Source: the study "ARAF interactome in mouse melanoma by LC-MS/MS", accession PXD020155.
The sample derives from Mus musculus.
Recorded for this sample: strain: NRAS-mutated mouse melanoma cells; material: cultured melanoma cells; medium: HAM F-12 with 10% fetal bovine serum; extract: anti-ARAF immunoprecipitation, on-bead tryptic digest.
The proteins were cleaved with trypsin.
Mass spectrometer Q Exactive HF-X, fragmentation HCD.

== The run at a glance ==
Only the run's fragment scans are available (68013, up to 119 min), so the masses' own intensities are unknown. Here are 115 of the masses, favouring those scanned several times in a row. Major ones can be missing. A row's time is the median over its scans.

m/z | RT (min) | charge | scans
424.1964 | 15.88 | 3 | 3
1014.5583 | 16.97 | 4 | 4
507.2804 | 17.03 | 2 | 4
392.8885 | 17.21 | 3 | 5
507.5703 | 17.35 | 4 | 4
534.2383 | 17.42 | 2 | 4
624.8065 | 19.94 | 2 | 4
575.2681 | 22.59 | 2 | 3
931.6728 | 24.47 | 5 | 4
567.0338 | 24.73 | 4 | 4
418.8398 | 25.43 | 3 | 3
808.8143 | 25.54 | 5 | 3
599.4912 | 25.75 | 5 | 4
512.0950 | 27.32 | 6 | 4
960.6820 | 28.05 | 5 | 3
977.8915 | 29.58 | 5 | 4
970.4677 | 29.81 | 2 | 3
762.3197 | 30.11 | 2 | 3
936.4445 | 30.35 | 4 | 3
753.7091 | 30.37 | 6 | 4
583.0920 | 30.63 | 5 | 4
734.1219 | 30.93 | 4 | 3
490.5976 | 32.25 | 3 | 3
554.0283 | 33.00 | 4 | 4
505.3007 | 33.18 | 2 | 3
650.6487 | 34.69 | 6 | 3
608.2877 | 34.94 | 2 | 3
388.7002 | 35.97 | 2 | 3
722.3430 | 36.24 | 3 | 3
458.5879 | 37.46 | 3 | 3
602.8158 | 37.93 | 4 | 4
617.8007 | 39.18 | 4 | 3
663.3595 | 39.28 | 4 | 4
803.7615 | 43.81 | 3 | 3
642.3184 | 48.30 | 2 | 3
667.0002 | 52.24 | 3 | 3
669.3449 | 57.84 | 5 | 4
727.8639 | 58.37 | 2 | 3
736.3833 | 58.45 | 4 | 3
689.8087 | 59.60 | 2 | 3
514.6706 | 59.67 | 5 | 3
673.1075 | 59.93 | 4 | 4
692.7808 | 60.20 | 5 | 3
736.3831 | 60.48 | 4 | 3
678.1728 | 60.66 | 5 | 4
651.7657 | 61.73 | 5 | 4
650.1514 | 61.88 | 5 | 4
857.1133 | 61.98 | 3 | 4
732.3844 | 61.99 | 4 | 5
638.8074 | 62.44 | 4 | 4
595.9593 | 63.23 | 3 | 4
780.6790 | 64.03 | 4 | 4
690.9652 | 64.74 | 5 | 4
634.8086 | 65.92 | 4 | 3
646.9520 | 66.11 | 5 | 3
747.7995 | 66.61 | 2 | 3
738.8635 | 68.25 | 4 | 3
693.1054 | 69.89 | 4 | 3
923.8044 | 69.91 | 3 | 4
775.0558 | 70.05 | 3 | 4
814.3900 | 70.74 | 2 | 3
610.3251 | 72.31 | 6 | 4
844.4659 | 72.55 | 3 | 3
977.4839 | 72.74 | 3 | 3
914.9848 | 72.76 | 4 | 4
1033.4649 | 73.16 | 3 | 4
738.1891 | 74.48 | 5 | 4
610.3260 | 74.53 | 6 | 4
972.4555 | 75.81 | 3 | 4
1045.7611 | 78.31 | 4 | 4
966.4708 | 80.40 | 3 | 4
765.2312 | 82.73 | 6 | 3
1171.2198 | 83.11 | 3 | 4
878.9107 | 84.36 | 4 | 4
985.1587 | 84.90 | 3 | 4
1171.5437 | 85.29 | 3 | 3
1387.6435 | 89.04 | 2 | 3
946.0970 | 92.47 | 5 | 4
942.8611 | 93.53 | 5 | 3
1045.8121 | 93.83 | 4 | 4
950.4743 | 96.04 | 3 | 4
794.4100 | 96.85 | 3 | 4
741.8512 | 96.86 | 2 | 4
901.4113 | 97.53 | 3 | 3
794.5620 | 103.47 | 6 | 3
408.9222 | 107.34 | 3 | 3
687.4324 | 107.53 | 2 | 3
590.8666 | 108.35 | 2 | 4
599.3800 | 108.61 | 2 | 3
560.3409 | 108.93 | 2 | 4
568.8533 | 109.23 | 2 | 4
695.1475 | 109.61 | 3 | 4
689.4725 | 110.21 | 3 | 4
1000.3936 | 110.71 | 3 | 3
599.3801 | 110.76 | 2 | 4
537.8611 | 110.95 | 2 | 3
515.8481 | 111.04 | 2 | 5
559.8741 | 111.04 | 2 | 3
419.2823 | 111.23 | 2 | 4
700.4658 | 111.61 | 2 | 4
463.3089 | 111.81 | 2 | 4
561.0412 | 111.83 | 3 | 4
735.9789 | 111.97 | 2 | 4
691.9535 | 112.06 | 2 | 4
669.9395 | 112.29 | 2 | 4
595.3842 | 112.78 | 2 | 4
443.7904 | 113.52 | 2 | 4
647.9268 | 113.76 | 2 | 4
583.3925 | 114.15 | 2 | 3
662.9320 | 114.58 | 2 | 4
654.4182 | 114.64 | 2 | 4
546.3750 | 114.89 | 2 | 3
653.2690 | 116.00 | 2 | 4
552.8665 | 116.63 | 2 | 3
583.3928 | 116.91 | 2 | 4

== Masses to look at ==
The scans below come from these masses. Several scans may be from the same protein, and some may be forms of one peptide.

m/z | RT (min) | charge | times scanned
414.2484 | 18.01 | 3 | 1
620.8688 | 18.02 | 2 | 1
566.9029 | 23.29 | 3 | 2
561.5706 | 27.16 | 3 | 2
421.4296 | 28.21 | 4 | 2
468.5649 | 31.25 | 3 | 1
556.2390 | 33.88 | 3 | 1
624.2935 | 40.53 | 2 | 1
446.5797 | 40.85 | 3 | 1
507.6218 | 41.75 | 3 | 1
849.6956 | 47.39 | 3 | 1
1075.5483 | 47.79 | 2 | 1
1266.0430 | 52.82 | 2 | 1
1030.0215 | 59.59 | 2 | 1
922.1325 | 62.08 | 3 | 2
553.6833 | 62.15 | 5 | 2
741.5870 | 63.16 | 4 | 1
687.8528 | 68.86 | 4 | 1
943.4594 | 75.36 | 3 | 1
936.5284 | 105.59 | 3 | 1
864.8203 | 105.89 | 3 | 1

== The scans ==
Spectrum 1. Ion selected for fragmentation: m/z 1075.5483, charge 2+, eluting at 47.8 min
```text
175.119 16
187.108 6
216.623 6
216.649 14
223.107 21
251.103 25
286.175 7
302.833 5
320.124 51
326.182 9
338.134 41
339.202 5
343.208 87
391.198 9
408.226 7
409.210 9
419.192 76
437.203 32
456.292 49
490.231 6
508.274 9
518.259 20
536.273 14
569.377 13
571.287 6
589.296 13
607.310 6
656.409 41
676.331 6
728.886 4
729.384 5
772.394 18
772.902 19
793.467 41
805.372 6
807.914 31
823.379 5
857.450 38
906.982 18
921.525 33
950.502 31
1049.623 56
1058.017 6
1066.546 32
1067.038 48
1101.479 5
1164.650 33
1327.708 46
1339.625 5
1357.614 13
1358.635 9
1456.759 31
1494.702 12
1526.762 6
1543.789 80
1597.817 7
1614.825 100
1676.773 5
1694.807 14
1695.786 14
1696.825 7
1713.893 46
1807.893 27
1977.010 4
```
Peptide call: SYSVVASEYDKQHSILPAR
Estimated confidence: 0.99
Protein: E3 ubiquitin-protein ligase MYCBP2 (Mycbp2, Q7TPH6)
Fragment annotation: 175.119 y1+ | 187.108 internal SV | 223.107 a2+ | 251.103 b2+ | 286.175 internal SVV | 320.124 b3-H2O+ | 326.182 y3-NH3+ | 338.134 b3+ | 343.208 y3+ | 409.210 a4+ | 419.192 b4-H2O+ | 437.203 b4+ | 456.292 y4+ | 508.274 a5+ | 518.259 b5-H2O+ | 536.273 b5+ | 569.377 y5+ | 589.296 b6-H2O+ | 607.310 b6+ | 656.409 y6+ | 676.331 b7-H2O+ | 728.886 y12++ | 729.384 y12++ iso1 | 772.394 y13++ | 772.902 y13++ iso1 | 793.467 y7+ | 805.372 b8-H2O+ | 807.914 y14++ | 823.379 b8+ | 857.450 y15++ | 906.982 y16++ | 921.525 y8+ | 950.502 y17++ | 1049.623 y9+ | 1066.546 parent-H2O++ | 1067.038 parent-NH3++ | 1101.479 b10+ | 1164.650 y10+ | 1327.708 y11+ | 1339.625 b12-H2O+ | 1357.614 b12+ | 1456.759 y12+ | 1494.702 b13+ | 1526.762 y13-NH3+ | 1543.789 y13+ | 1614.825 y14+ | 1676.773 b15-H2O+ | 1694.807 b15+ | 1713.893 y15+ | 1807.893 b16+

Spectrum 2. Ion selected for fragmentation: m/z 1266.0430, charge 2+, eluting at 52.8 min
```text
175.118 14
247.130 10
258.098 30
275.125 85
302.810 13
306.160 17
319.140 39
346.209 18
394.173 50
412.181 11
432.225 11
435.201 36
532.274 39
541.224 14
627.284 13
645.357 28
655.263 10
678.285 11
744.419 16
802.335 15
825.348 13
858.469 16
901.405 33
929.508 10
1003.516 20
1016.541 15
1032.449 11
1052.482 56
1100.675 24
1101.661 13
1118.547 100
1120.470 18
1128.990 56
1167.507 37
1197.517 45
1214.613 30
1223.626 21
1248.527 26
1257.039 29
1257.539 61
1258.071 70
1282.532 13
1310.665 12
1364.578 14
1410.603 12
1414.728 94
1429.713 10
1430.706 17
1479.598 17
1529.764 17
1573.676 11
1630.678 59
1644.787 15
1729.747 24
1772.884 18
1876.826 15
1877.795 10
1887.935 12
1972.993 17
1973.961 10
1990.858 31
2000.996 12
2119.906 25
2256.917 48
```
Peptide call: HHHENFVGYQDDNLFQDEMR
Estimated confidence: 0.99
Protein: E3 ubiquitin-protein ligase MYCBP2 (Mycbp2, Q7TPH6)
Fragment annotation: 175.118 y1+ | 247.130 a2+ | 275.125 b2+ | 306.160 y2+ | 394.173 b3-H2O+ | 412.181 b3+ | 435.201 y3+ | 541.224 b4+ | 655.263 b5+ | 678.285 y5+ | 802.335 b6+ | 825.348 y6+ | 901.405 b7+ | 1052.482 y8+ | 1120.470 y18-NH3++ | 1128.990 y18++ | 1167.507 y9+ | 1197.517 y19++ | 1257.039 parent-H2O++ | 1257.539 parent-NH3++ | 1282.532 y10+ | 1364.578 b11+ | 1410.603 y11+ | 1479.598 b12+ | 1573.676 y12+ | 1630.678 y13+ | 1729.747 y14+ | 1876.826 y15+ | 1990.858 y16+ | 2119.906 y17+

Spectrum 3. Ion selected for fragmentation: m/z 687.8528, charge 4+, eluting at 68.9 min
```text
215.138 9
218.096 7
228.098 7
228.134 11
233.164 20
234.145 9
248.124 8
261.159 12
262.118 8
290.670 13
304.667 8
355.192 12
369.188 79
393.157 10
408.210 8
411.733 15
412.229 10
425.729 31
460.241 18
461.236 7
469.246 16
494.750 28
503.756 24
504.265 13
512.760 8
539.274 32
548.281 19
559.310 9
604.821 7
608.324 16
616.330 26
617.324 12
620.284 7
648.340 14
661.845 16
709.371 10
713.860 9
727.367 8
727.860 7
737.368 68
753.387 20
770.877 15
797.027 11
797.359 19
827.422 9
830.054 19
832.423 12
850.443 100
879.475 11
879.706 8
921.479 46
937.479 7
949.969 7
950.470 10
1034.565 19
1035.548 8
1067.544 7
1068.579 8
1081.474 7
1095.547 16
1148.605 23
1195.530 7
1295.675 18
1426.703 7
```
Peptide call: NRHSLEISSALNMFNIAPHGPDISK
Estimated confidence: 0.99
Protein: E3 ubiquitin-protein ligase MYCBP2 (Mycbp2, Q7TPH6)
Fragment annotation: 228.134 internal LN | 234.145 y2+ | 248.124 b4++ | 262.118 internal FN | 304.667 b5++ | 369.188 b6++ | 393.157 internal NMF | 408.210 b3+ | 425.729 b7++ | 460.241 b8-H2O++ | 461.236 y9++ | 469.246 b8++ | 503.756 b9-H2O++ | 512.760 b9++ | 539.274 b10-H2O++ | 548.281 b10++ | 559.310 y5+ | 604.821 b11++ | 608.324 b5+ | 616.330 y6+ | 648.340 y12++ | 661.845 b12++ | 709.371 a6+ | 713.860 y13++ | 727.367 b13++ | 737.368 b6+ | 753.387 y7+ | 770.877 y14++ | 827.422 y15++ | 832.423 y8-H2O+ | 850.443 b7+ | 921.479 y9+ | 937.479 b8+ | 949.969 b17++ | 950.470 b17++ iso1 | 1034.565 y10+ | 1095.547 b10+ | 1148.605 y11+ | 1295.675 y12+ | 1426.703 y13+

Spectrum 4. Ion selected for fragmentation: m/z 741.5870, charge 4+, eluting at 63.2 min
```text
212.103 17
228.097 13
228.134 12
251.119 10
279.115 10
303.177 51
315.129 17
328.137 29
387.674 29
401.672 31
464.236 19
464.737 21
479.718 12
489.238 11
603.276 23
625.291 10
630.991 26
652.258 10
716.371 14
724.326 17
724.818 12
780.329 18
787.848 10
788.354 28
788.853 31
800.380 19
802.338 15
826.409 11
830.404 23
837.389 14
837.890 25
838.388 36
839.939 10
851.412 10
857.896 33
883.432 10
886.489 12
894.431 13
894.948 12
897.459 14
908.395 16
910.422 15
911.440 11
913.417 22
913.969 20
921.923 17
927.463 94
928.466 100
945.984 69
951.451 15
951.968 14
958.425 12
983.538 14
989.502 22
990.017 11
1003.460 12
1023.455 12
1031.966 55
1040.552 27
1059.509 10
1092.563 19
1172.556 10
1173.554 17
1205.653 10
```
Peptide call: HHHENFVGYQDDNLFQDEMRYLR
Estimated confidence: 0.90
Protein: E3 ubiquitin-protein ligase MYCBP2 (Mycbp2, Q7TPH6)
Fragment annotation: 328.137 b5++ | 401.672 b6++ | 479.718 b8++ | 800.380 y12++ | 802.338 b6+ | 857.896 y13++ | 913.417 y14-NH3++ | 921.923 y14++ | 958.425 b8+ | 1003.460 y15++ | 1023.455 y16-NH3++ | 1031.966 y16++

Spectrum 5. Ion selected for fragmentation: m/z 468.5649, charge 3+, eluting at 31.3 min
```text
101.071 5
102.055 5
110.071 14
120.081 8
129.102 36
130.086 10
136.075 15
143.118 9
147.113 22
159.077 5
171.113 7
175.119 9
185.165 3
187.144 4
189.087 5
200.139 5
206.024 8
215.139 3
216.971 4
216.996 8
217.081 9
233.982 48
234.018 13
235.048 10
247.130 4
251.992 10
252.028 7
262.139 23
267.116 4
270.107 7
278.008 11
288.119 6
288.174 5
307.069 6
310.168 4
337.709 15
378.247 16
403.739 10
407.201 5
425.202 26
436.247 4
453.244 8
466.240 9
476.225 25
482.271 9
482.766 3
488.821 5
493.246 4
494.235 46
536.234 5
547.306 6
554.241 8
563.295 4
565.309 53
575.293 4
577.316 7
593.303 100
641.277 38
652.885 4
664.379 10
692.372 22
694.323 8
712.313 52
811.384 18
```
Peptide call: RSYSVVASEYDK
Estimated confidence: 0.99
Protein: E3 ubiquitin-protein ligase MYCBP2 (Mycbp2, Q7TPH6)
Fragment annotation: 102.055 Imm-E | 129.102 y1-H2O+ | 130.086 y1-NH3+ | 136.075 Imm-Y | 143.118 internal VA-CO | 147.113 y1+ | 159.077 internal AS | 171.113 internal VA | 189.087 internal SE-CO | 217.081 internal SE | 262.139 y2+ | 270.107 internal ASE-H2O | 288.119 internal ASE | 407.201 b3+ | 425.202 y3+ | 466.240 a4+ | 476.225 b4-H2O+ | 494.235 b4+ | 536.234 y4-H2O+ | 554.241 y4+ | 565.309 a5+ | 575.293 b5-H2O+ | 593.303 b5+ | 641.277 y5+ | 664.379 a6+ | 692.372 b6+ | 712.313 y6+ | 811.384 y7+

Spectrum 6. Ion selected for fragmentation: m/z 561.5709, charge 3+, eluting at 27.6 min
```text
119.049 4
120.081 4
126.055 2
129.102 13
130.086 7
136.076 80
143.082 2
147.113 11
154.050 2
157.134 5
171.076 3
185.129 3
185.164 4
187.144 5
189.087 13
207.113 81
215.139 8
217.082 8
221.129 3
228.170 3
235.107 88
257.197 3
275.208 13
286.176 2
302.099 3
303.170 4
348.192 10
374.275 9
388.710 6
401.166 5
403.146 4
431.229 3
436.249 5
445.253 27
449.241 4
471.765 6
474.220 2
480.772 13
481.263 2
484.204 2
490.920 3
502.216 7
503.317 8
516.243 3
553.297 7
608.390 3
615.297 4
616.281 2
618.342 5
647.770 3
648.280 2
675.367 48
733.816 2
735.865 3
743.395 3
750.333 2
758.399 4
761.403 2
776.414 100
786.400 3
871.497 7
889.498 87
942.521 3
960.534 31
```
Peptide call: SEATFEM(ox)SMHHTMK
Estimated confidence: 0.30
Alternative assignments: SEATFEMSM(ox)HHTMK, 0.20
Protein: E3 ubiquitin-protein ligase MYCBP2 (Mycbp2, Q7TPH6), if the peptide is right
Fragment annotation (first sequence): 120.081 Imm-F | 129.102 y1-H2O+ | 130.086 y1-NH3+ | 147.113 y1+ | 189.087 a2+ | 217.082 b2+ | 647.770 y10++ | 733.816 y12++

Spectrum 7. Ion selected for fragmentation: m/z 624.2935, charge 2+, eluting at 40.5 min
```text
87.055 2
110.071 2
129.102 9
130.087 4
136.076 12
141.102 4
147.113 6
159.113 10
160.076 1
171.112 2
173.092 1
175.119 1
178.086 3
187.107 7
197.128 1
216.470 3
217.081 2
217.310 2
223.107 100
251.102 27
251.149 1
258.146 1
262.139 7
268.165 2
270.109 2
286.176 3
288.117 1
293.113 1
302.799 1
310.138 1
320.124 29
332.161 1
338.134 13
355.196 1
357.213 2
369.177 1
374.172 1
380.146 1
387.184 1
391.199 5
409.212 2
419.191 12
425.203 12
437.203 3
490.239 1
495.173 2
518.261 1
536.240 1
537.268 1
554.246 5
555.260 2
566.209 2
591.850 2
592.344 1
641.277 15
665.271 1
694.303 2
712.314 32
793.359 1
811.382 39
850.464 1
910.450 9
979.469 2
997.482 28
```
Compared with scan 5, the neutral mass is about 156.10 Da lighter. Shared peaks include that scan's y1+, y2+, y3+, y4+, y5+, y6+ and y7+. Moved by the same mass: scan 5's b3+ to 251.102 (b2+ here), b4+ to 338.134 (b3+ here), b5+ to 437.203 (b4+ here).
Peptide call: SYSVVASEYDK
Estimated confidence: 0.99
Protein: E3 ubiquitin-protein ligase MYCBP2 (Mycbp2, Q7TPH6)
Fragment annotation: 129.102 y1-H2O+ | 130.087 y1-NH3+ | 136.076 Imm-Y | 147.113 y1+ | 159.113 internal SV-CO | 171.112 internal VA | 187.107 internal SV | 217.081 internal SE | 223.107 a2+ | 251.102 b2+ | 258.146 internal VAS | 262.139 y2+ | 268.165 internal SVV-H2O | 270.109 internal ASE-H2O | 286.176 internal SVV | 288.117 internal ASE | 293.113 internal EY | 310.138 a3+ | 320.124 b3-H2O+ | 338.134 b3+ | 357.213 internal SVVA | 380.146 internal SEY | 387.184 internal VASE | 419.191 b4-H2O+ | 425.203 y3+ | 437.203 b4+ | 490.239 y9-H2O++ | 495.173 internal SEYD | 518.261 b5-H2O+ | 536.240 y4-H2O+ | 554.246 y4+ | 641.277 y5+ | 694.303 y6-H2O+ | 712.314 y6+ | 811.382 y7+ | 910.450 y8+ | 979.469 y9-H2O+ | 997.482 y9+

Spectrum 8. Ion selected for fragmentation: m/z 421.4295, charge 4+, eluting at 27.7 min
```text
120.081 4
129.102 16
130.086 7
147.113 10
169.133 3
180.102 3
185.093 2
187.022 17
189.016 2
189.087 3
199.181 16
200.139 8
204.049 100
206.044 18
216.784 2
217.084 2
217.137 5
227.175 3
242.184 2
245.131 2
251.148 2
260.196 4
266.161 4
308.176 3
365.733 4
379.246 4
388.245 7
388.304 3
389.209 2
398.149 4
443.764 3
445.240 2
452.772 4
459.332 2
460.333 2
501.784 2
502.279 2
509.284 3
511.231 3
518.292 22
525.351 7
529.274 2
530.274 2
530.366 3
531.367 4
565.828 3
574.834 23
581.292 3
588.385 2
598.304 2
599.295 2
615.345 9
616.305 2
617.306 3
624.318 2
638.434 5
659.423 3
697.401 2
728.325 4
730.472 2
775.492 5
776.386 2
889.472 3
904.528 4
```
Peptide call: SEATFEMSM(ox)HHTMK
Estimated confidence: 0.25
Alternative assignments: SEATFEM(ox)SMHHTMK, 0.20; SEATFEMSMHHTM(ox)K, 0.10
Protein: E3 ubiquitin-protein ligase MYCBP2 (Mycbp2, Q7TPH6), if the peptide is right
Fragment annotation (first sequence): 120.081 Imm-F | 129.102 y1-H2O+ | 130.086 y1-NH3+ | 147.113 y1+ | 189.087 a2+ | 217.084 b2+

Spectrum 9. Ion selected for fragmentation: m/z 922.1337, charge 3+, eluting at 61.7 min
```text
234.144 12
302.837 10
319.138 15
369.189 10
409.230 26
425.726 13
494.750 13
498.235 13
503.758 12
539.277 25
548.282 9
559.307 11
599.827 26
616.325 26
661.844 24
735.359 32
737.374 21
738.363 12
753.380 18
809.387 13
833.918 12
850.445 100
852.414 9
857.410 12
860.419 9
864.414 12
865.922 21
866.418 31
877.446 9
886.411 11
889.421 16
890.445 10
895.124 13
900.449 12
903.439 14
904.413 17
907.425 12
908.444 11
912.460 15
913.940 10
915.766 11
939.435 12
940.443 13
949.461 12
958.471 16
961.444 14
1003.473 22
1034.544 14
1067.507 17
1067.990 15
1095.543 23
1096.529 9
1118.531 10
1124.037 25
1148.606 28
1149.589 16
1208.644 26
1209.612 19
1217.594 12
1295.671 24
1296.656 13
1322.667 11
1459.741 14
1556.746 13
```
Compared with scan 3, the neutral mass is about 16.00 Da heavier. Shared peaks include scan 3's b12++, y2+, y5+, y6+, y7+, y10+, y11+ and y12+. Moved by the same mass, divided by the ion's charge: scan 3's b13++ to 735.359.
Peptide call: NRHSLEISSALNM(ox)FNIAPHGPDISK
Estimated confidence: 0.99
Protein: E3 ubiquitin-protein ligase MYCBP2 (Mycbp2, Q7TPH6)
Fragment annotation: 234.144 y2+ | 369.189 b6++ | 425.726 b7++ | 503.758 b9-H2O++ | 539.277 b10-H2O++ | 548.282 b10++ | 559.307 y5+ | 616.325 y6+ | 661.844 b12++ | 735.359 b13++ | 737.374 b6+ | 753.380 y7+ | 850.445 b7+ | 857.410 b15-NH3++ | 865.922 b15++ | 866.418 b15++ iso1 | 913.940 b16-NH3++ | 949.461 b17-NH3++ | 1034.544 y10+ | 1095.543 b10+ | 1148.606 y11+ | 1208.644 b11+ | 1295.671 y12+ | 1322.667 b12+ | 1556.746 y14+

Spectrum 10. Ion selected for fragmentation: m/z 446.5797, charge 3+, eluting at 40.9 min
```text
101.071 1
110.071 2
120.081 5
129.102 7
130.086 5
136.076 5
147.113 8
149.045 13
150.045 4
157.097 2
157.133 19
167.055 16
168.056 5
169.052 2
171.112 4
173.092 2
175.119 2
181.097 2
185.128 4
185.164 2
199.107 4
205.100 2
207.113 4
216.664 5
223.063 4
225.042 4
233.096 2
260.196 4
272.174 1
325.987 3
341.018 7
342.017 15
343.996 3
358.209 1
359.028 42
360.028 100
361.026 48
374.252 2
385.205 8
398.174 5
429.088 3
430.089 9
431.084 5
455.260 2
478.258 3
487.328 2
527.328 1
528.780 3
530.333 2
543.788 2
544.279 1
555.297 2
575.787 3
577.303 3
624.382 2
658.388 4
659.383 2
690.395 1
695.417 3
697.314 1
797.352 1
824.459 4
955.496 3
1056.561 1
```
Peptide call: ALPTMEAHQVIK
Estimated confidence: 0.99
Protein: E3 ubiquitin-protein ligase MYCBP2 (Mycbp2, Q7TPH6)
Fragment annotation: 101.071 Imm-Q | 110.071 Imm-H | 129.102 y1-H2O+ | 130.086 y1-NH3+ | 147.113 y1+ | 157.133 a2+ | 185.128 b2+ | 260.196 y2+ | 385.205 y10+++ | 478.258 y8++ | 487.328 y4+ | 528.780 y9++ | 577.303 y10++ | 624.382 y5+ | 695.417 y6+ | 824.459 y7+ | 955.496 y8+ | 1056.561 y9+

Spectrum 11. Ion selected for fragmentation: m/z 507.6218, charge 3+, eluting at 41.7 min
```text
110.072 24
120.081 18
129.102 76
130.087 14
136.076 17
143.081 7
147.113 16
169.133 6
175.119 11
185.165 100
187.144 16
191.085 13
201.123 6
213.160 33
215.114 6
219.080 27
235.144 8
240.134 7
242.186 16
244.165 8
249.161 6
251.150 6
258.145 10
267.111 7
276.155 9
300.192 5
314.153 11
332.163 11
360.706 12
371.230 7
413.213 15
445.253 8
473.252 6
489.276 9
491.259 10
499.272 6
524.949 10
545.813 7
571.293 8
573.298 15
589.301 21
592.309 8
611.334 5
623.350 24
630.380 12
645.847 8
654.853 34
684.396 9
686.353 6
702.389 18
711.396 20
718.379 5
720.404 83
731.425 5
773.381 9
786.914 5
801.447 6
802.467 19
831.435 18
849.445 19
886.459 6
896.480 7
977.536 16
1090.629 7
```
Peptide call: VLSMLKEPPLHEK
Estimated confidence: 0.99
Protein: E3 ubiquitin-protein ligase MYCBP2 (Mycbp2, Q7TPH6)
Fragment annotation: 110.072 Imm-H | 129.102 y1-H2O+ | 130.087 y1-NH3+ | 147.113 y1+ | 185.165 a2+ | 191.085 internal SM-CO | 201.123 internal LS | 213.160 b2+ | 219.080 internal SM | 242.186 internal LK | 251.150 internal LH | 258.145 y2-H2O+ | 267.111 internal HE | 276.155 y2+ | 300.192 b3+ | 314.153 internal LSM-H2O | 332.163 internal LSM | 360.706 y6++ | 371.230 internal LKE | 413.213 y3+ | 445.253 internal PPLH | 489.276 y8++ | 545.813 y9++ | 611.334 y10++ | 623.350 y5+ | 645.847 y11-H2O++ | 654.853 y11++ | 702.389 y6-H2O+ | 711.396 y12++ | 720.404 y6+ | 801.447 b7+ | 831.435 y7-H2O+ | 849.445 y7+ | 977.536 y8+ | 1090.629 y9+

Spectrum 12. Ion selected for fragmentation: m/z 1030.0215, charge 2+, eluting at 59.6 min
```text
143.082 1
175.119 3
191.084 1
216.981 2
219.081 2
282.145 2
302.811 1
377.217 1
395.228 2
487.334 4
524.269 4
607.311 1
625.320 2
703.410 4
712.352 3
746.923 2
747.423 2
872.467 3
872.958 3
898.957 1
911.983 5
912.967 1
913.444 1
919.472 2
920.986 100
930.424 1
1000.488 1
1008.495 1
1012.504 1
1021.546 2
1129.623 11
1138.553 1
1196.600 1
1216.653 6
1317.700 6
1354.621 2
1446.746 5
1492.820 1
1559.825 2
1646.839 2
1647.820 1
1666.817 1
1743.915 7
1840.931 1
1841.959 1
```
Peptide call: SMPPSLETSPITDTDLAKR
Estimated confidence: 0.99
Protein: E3 ubiquitin-protein ligase MYCBP2 (Mycbp2, Q7TPH6)
Fragment annotation: 175.119 y1+ | 191.084 a2+ | 219.081 b2+ | 282.145 internal PPS | 395.228 internal PPSL | 487.334 y4+ | 524.269 internal PPSLE | 625.320 internal PPSLET | 703.410 y6+ | 872.467 y16++ | 911.983 y17-H2O++ | 920.986 y17++ | 930.424 b9+ | 1129.623 y10+ | 1216.653 y11+ | 1317.700 y12+ | 1446.746 y13+ | 1559.825 y14+ | 1743.915 y16+

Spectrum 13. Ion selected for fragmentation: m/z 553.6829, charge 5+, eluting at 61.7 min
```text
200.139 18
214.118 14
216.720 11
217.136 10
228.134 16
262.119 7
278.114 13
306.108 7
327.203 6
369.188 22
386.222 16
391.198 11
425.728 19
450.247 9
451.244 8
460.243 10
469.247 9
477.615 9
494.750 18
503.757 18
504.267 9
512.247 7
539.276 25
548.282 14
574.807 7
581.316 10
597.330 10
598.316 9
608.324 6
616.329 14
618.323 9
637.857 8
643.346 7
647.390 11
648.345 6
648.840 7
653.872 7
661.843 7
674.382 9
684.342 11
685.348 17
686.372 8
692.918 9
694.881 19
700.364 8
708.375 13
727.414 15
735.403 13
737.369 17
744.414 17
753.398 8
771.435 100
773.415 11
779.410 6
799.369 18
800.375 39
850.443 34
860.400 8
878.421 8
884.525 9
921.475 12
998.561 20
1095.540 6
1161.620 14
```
The same neutral mass as scan 9, at another charge and at about the same time. The peaks in common include that scan's b6++, b7+, b7++, b10+, b10++, b12++, y6+ and y7+.
Peptide call: NRHSLEISSALNM(ox)FNIAPHGPDISK
Estimated confidence: 0.90
Protein: E3 ubiquitin-protein ligase MYCBP2 (Mycbp2, Q7TPH6)
Fragment annotation: 369.188 b6++ | 425.728 b7++ | 460.243 b8-H2O++ | 469.247 b8++ | 503.757 b9-H2O++ | 539.276 b10-H2O++ | 548.282 b10++ | 574.807 y11++ | 598.316 y6-H2O+ | 608.324 b5+ | 616.329 y6+ | 648.345 y12++ | 661.843 b12++ | 737.369 b6+ | 753.398 y7+ | 800.375 b14-NH3++ | 850.443 b7+ | 921.475 y9+ | 1095.540 b10+

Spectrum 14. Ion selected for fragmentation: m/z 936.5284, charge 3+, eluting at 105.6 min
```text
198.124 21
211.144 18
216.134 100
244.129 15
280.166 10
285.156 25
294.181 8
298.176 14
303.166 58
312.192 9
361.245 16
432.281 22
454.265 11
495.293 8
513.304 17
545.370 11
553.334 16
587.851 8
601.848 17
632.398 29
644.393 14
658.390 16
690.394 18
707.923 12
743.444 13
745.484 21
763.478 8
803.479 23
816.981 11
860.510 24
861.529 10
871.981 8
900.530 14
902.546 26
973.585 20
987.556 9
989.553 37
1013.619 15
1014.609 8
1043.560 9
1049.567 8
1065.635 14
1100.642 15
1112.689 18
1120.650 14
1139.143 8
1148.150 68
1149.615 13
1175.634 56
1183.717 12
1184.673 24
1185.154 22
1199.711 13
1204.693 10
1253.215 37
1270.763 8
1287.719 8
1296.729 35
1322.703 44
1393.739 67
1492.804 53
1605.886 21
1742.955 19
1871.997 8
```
Peptide call: SKSPLPLTLQHLVAFWEDISLATIK
Estimated confidence: 0.99
Protein: E3 ubiquitin-protein ligase MYCBP2 (Mycbp2, Q7TPH6)
Fragment annotation: 198.124 b2-H2O+ | 211.144 internal PL | 216.134 b2+ | 280.166 internal SPL-H2O | 285.156 b3-H2O+ | 294.181 internal PLT-H2O | 298.176 internal SPL | 303.166 b3+ | 312.192 internal PLT | 361.245 y3+ | 432.281 y4+ | 495.293 b5-H2O+ | 513.304 b5+ | 545.370 y5+ | 553.334 internal PLTLQ | 601.848 b11++ | 632.398 y6+ | 658.390 b12++ | 690.394 internal PLTLQH | 707.923 b13++ | 743.444 b14++ | 745.484 y7+ | 816.981 b15++ | 860.510 y8+ | 871.981 y15++ | 989.553 y9+ | 1065.635 b10+ | 1139.143 y20-H2O++ | 1148.150 y20++ | 1175.634 y10+ | 1184.673 b11-H2O+ | 1204.693 y21++ | 1253.215 y22++ | 1287.719 y23-H2O++ | 1296.729 y23++ | 1322.703 y11+ | 1393.739 y12+ | 1492.804 y13+ | 1605.886 y14+ | 1742.955 y15+

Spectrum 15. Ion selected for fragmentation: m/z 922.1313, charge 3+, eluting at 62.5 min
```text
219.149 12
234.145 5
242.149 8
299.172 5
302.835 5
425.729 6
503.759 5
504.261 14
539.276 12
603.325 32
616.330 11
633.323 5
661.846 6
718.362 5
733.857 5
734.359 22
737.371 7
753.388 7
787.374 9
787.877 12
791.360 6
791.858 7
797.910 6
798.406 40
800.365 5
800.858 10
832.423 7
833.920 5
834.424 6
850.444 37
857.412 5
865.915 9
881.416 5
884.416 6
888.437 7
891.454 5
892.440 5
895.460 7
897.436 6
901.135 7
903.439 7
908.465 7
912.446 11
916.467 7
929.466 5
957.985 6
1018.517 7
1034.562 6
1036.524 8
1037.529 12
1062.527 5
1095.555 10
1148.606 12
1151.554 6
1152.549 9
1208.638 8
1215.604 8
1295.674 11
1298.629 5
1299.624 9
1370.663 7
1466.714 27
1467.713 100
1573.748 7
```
The same neutral mass as scan 13, in a different charge state. Shared peaks include that scan's b6+, b7++, b10+, b12++, y6+ and y7+.
Peptide call: NRHSLEISSALNM(ox)FNIAPHGPDISK
Estimated confidence: 0.99
Protein: E3 ubiquitin-protein ligase MYCBP2 (Mycbp2, Q7TPH6)
Fragment annotation: 234.145 y2+ | 299.172 internal ALN | 425.729 b7++ | 503.759 b9-H2O++ | 539.276 b10-H2O++ | 616.330 y6+ | 661.846 b12++ | 737.371 b6+ | 753.388 y7+ | 857.412 b15-NH3++ | 865.915 b15++ | 957.985 b17++ | 1034.562 y10+ | 1095.555 b10+ | 1148.606 y11+ | 1208.638 b11+ | 1295.674 y12+

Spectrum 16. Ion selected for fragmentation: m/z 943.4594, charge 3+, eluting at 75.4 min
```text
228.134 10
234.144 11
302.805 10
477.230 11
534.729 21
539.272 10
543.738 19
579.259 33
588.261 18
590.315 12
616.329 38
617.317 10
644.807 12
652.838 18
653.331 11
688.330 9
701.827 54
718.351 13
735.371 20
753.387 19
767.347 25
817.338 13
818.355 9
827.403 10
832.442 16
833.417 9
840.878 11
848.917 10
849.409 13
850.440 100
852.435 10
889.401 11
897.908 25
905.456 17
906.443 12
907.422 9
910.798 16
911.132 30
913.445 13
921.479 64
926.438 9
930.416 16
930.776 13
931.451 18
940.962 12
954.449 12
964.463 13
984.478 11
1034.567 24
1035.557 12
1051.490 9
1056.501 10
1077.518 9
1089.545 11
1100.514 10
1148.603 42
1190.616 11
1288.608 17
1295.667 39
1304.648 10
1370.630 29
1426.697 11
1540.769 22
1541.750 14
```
Relative to scan 3, this peptide measures about 79.97 Da heavier. The peaks in common include that scan's y2+, y6+, y7+, y9+, y10+, y11+, y12+ and y13+. Moved by the same mass, divided by the ion's charge: that scan's b6+ to 817.338, b7+ to 930.416, b10++ to 588.261, b11++ to 644.807, b12++ to 701.827.
Peptide call: NRHS(ph)LEISSALNMFNIAPHGPDISK
Estimated confidence: 0.95
Protein: E3 ubiquitin-protein ligase MYCBP2 (Mycbp2, Q7TPH6)
Fragment annotation: 228.134 internal LN | 234.144 y2+ | 477.230 b4-H3PO4+ | 539.272 b10-H3PO4++ | 543.738 b9-H2O++ | 579.259 b10-H2O++ | 588.261 b10++ | 590.315 b5-H3PO4+ | 616.329 y6+ | 644.807 b11++ | 652.838 b12-H3PO4++ | 701.827 b12++ | 718.351 b13-H3PO4++ | 735.371 y7-H2O+ | 753.387 y7+ | 767.347 b13++ | 817.338 b6+ | 832.442 b7-H3PO4+ | 833.417 y8-NH3+ | 840.878 b14++ | 848.917 b15-H3PO4++ | 850.440 y8+ | 889.401 b15-NH3++ | 897.908 b15++ | 905.456 b16-H3PO4++ | 906.443 y17++ | 910.798 parent-H3PO4+++ | 911.132 parent-H3PO4+++ iso1 | 921.479 y9+ | 930.416 b7+ | 940.962 b17-H3PO4++ | 954.449 b16++ | 1034.567 y10+ | 1148.603 y11+ | 1190.616 b11-H3PO4+ | 1288.608 b11+ | 1295.667 y12+ | 1304.648 b12-H3PO4+ | 1426.697 y13+ | 1540.769 y14+

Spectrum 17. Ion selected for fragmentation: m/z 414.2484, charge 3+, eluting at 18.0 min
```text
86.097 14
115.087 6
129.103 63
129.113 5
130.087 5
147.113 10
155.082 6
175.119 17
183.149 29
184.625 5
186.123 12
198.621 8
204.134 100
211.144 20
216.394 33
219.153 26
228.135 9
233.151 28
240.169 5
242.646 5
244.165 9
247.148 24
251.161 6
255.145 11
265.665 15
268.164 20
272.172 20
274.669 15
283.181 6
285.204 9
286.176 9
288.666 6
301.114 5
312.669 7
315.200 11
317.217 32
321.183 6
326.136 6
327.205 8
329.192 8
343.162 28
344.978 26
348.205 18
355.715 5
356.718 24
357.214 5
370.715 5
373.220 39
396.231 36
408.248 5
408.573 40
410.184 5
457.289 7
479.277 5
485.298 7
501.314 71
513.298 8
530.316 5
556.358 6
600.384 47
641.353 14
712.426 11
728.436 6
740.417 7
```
Peptide call: RKPMQVKTPR
Estimated confidence: 0.99
Protein: E3 ubiquitin-protein ligase MYCBP2 (Mycbp2, Q7TPH6)
Fragment annotation: 129.113 a1+ | 175.119 y1+ | 242.646 y4-NH3++ | 251.161 y4++ | 255.145 y2-NH3+ | 272.172 y2+ | 285.204 b2+ | 312.669 b5-NH3++ | 321.183 b5++ | 327.205 internal KTP | 355.715 y6-H2O++ | 370.715 b6++ | 373.220 y3+ | 408.248 parent-H2O+++ | 408.573 parent-NH3+++ | 501.314 y4+ | 513.298 b4+ | 600.384 y5+ | 641.353 b5+ | 712.426 a6+ | 728.436 y6+ | 740.417 b6+

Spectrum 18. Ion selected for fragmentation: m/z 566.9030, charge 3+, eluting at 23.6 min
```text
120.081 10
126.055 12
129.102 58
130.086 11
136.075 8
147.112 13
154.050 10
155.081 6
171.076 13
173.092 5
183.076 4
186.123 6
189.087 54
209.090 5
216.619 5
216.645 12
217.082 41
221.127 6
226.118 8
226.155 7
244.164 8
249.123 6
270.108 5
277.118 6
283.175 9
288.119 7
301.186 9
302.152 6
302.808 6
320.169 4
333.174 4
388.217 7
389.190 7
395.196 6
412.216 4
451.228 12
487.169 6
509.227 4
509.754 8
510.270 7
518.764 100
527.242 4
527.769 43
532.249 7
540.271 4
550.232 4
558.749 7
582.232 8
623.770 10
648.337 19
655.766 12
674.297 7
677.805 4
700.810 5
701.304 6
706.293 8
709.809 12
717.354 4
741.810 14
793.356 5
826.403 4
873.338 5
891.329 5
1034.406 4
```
Peptide call: SEATFEMSM(ox)HHTM(ox)K
Estimated confidence: 0.55
Alternative assignments: SEATFEM(ox)SMHHTM(ox)K, 0.40
Protein: E3 ubiquitin-protein ligase MYCBP2 (Mycbp2, Q7TPH6)
Fragment annotation (first sequence): 120.081 Imm-F | 129.102 y1-H2O+ | 130.086 y1-NH3+ | 147.112 y1+ | 189.087 a2+ | 217.082 b2+ | 270.108 b3-H2O+ | 277.118 y2-NH3+ | 288.119 b3+ | 395.196 y3+ | 532.249 y4+ | 550.232 y9-CH4SO++ | 582.232 y9++ | 623.770 y10-CH4SO++ | 655.766 y10++ | 674.297 y11-CH4SO++ | 706.293 y11++ | 709.809 y12-CH4SO++ | 741.810 y12++ | 1034.406 y8+

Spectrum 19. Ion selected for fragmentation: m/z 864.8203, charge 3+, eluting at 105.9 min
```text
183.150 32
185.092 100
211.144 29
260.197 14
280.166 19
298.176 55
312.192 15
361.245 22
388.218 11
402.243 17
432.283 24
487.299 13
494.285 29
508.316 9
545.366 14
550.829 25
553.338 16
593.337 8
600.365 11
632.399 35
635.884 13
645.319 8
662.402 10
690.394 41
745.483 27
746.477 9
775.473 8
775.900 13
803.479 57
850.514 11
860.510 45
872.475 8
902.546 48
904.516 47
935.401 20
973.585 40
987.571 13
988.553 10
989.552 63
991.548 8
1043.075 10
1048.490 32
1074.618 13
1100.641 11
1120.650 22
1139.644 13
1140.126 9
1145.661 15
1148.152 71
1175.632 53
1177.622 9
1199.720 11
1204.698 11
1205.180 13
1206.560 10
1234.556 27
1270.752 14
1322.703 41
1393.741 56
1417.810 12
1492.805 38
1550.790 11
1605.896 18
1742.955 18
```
Against scan 14, this peptide measures about 215.12 Da lighter. The peaks in common include that scan's y10+, y11+, y12+, y13+, y14+, y15+, y20++ and y21++. Moved by the same mass, divided by the ion's charge: that scan's b5+ to 298.176 (b3+ here), b10+ to 850.514 (b8+ here), b11++ to 494.285 (b9++ here), b12++ to 550.829 (b10++ here), b13++ to 600.365 (b11++ here).
Peptide call: SPLPLTLQHLVAFWEDISLATIK
Estimated confidence: 0.99
Protein: E3 ubiquitin-protein ligase MYCBP2 (Mycbp2, Q7TPH6)
Fragment annotation: 183.150 internal PL-CO | 185.092 b2+ | 211.144 internal PL | 260.197 y2+ | 280.166 b3-H2O+ | 298.176 b3+ | 312.192 internal PLT | 361.245 y3+ | 432.283 y4+ | 494.285 b9++ | 508.316 b5+ | 545.366 y5+ | 550.829 b10++ | 553.338 internal PLTLQ | 600.365 b11++ | 632.399 y6+ | 635.884 b12++ | 690.394 internal PLTLQH | 745.483 y7+ | 850.514 b8+ | 860.510 y8+ | 987.571 b9+ | 989.552 y9+ | 1043.075 y18++ | 1100.641 b10+ | 1139.644 y20-NH3++ | 1148.152 y20++ | 1175.632 y10+ | 1199.720 b11+ | 1204.698 y21++ | 1270.752 b12+ | 1322.703 y11+ | 1393.741 y12+ | 1417.810 b13+ | 1492.805 y13+ | 1605.896 y14+ | 1742.955 y15+

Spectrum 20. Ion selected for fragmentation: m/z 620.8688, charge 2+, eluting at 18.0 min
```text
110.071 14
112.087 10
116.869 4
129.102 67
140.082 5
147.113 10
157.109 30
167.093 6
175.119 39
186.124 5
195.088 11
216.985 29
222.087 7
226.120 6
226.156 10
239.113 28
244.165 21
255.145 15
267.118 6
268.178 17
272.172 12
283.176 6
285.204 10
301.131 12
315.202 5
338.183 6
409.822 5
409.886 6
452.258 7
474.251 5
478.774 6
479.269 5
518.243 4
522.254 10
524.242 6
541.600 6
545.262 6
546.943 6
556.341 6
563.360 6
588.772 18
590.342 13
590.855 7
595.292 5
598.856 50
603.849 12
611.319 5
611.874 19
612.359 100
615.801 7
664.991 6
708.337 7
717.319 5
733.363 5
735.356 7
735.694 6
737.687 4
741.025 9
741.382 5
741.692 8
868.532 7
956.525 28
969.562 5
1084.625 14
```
The same neutral mass as scan 17, at another charge and at about the same time. Shared peaks include that scan's b2+, y1+ and y2+.
Peptide call: RKPMQVKTPR
Estimated confidence: 0.98
Protein: E3 ubiquitin-protein ligase MYCBP2 (Mycbp2, Q7TPH6)
Fragment annotation: 112.087 Imm-R-NH3 | 157.109 y1-H2O+ | 175.119 y1+ | 255.145 y2-NH3+ | 268.178 b2-NH3+ | 272.172 y2+ | 285.204 b2+ | 478.774 y8++ | 611.874 parent-H2O++ | 612.359 parent-NH3++ | 868.532 b7+ | 956.525 y8+ | 969.562 b8+ | 1084.625 y9+

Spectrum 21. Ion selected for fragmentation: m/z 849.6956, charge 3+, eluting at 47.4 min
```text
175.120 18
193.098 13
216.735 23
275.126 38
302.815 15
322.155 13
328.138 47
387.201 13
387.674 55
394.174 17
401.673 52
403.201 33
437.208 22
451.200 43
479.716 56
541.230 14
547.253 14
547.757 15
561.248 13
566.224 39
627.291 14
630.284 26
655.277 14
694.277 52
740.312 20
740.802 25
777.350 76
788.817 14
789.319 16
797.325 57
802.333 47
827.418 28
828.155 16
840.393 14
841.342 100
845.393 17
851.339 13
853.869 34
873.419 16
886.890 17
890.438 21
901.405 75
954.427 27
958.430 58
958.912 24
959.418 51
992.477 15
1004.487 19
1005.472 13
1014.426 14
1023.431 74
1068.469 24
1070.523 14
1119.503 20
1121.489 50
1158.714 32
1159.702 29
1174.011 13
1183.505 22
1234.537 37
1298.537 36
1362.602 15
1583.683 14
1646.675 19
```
Compared with scan 2, this peptide measures about 15.99 Da heavier. Recurring here: scan 2's b2+, b4+, b5+, b6+, b7+ and y1+. Moved by the same mass: that scan's y2+ to 322.155, y3+ to 451.200, y5+ to 694.277, y6+ to 841.342, y8+ to 1068.469.
Peptide call: HHHENFVGYQDDNLFQDEM(ox)R
Estimated confidence: 0.99
Protein: E3 ubiquitin-protein ligase MYCBP2 (Mycbp2, Q7TPH6)
Fragment annotation: 175.120 y1+ | 275.126 b2+ | 322.155 y2+ | 328.138 b5++ | 387.201 y3-CH4SO+ | 394.174 b3-H2O+ | 401.673 b6++ | 451.200 y3+ | 479.716 b8++ | 541.230 b4+ | 561.248 b9++ | 566.224 y4+ | 630.284 y5-CH4SO+ | 655.277 b5+ | 694.277 y5+ | 740.312 b12++ | 777.350 y6-CH4SO+ | 788.817 b13-NH3++ | 789.319 b13-NH3++ iso1 | 797.325 b13++ | 802.333 b6+ | 841.342 y6+ | 853.869 b14++ | 890.438 y7-CH4SO+ | 901.405 b7+ | 954.427 y7+ | 958.430 b8+ | 1068.469 y8+ | 1119.503 y9-CH4SO+ | 1121.489 b9+ | 1183.505 y9+ | 1234.537 y10-CH4SO+ | 1298.537 y10+ | 1646.675 y13+

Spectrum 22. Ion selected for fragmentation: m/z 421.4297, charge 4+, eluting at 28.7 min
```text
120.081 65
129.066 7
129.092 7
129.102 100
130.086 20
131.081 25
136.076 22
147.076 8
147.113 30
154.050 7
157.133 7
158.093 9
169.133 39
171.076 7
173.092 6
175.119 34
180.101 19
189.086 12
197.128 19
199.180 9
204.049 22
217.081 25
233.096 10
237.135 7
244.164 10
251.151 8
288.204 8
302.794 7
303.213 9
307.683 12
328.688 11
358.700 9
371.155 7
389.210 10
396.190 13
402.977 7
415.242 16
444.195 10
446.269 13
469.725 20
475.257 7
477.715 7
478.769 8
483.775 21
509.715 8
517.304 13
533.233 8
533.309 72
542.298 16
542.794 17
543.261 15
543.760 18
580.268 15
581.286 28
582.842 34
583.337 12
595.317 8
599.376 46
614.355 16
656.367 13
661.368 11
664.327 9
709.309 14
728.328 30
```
Peptide call: SEATFEMSM(ox)HHTMK
Estimated confidence: 0.60
Alternative assignments: SEATFEMSMHHTM(ox)K, 0.25; SEATFEM(ox)SMHHTMK, 0.05
Protein: E3 ubiquitin-protein ligase MYCBP2 (Mycbp2, Q7TPH6)
Fragment annotation (first sequence): 120.081 Imm-F | 129.102 y1-H2O+ | 130.086 y1-NH3+ | 147.113 y1+ | 189.086 a2+ | 217.081 b2+ | 371.155 b4-H2O+ | 444.195 y7++ | 477.715 y8-CH4SO++ | 509.715 y8++

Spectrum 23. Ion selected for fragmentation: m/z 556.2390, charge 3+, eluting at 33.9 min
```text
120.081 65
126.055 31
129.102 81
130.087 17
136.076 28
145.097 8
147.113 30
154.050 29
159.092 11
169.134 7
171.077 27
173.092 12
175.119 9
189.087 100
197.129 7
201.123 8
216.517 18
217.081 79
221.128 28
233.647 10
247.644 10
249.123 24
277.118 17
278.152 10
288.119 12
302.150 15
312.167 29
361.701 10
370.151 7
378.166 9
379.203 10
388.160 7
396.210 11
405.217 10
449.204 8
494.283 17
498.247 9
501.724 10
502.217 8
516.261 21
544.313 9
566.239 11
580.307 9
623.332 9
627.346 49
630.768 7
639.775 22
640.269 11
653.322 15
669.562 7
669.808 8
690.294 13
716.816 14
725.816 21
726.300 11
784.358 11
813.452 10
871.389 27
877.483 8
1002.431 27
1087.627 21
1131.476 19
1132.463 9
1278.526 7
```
Peptide call: SEATFEMSMHHTMK
Estimated confidence: 0.99
Protein: E3 ubiquitin-protein ligase MYCBP2 (Mycbp2, Q7TPH6)
Fragment annotation: 120.081 Imm-F | 129.102 y1-H2O+ | 130.087 y1-NH3+ | 145.097 internal AT-CO | 147.113 y1+ | 173.092 internal AT | 189.087 a2+ | 217.081 b2+ | 221.128 internal TF-CO | 249.123 internal TF | 277.118 internal FE | 278.152 y2+ | 288.119 b3+ | 370.151 internal HTM | 378.166 internal TFE | 379.203 y3+ | 449.204 internal EATF | 498.247 y4-H2O+ | 501.724 y8++ | 516.261 y4+ | 566.239 y9++ | 630.768 y10-H2O++ | 639.775 y10++ | 653.322 y5+ | 690.294 y11++ | 716.816 y12-H2O++ | 725.816 y12++ | 784.358 y6+ | 871.389 y7+ | 1002.431 y8+ | 1131.476 y9+

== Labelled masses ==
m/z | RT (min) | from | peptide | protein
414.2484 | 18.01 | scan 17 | RKPMQVKTPR | Mycbp2
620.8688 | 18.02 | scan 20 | RKPMQVKTPR | Mycbp2
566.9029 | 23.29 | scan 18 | SEATFEMSM(ox)HHTM(ox)K (site uncertain) | Mycbp2
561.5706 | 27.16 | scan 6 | SEATFEM(ox)SMHHTMK (only a guess) | Mycbp2, if the peptide is right
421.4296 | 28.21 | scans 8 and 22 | SEATFEMSM(ox)HHTMK (site uncertain) | Mycbp2
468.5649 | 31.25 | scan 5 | RSYSVVASEYDK | Mycbp2
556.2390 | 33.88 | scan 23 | SEATFEMSMHHTMK | Mycbp2
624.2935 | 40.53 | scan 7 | SYSVVASEYDK | Mycbp2
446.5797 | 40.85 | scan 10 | ALPTMEAHQVIK | Mycbp2
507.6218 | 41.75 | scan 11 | VLSMLKEPPLHEK | Mycbp2
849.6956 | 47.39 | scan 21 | HHHENFVGYQDDNLFQDEM(ox)R | Mycbp2
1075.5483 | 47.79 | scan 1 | SYSVVASEYDKQHSILPAR | Mycbp2
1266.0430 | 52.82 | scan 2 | HHHENFVGYQDDNLFQDEMR | Mycbp2
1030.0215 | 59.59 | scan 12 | SMPPSLETSPITDTDLAKR | Mycbp2
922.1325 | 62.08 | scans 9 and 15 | NRHSLEISSALNM(ox)FNIAPHGPDISK | Mycbp2
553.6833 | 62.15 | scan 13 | NRHSLEISSALNM(ox)FNIAPHGPDISK | Mycbp2
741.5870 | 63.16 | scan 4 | HHHENFVGYQDDNLFQDEMRYLR | Mycbp2
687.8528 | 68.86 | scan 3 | NRHSLEISSALNMFNIAPHGPDISK | Mycbp2
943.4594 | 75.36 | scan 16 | NRHS(ph)LEISSALNMFNIAPHGPDISK | Mycbp2
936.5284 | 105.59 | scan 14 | SKSPLPLTLQHLVAFWEDISLATIK | Mycbp2
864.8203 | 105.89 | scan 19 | SPLPLTLQHLVAFWEDISLATIK | Mycbp2

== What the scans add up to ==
- Scans 1, 2, 3, 4, 5, 7, 9, 10, 11, 12, 13, 14, 15, 16, 17, 18, 19, 20, 21, 22 and 23: 13 peptides of E3 ubiquitin-protein ligase MYCBP2 (Mycbp2, Q7TPH6). These scans cover residues 3159-3183, 3192-3204, 3210-3248, 3396-3417, 3473-3495, 3524-3542 and 3547-3566 of its 4749 residues. Scans 6 and 8 may belong here too.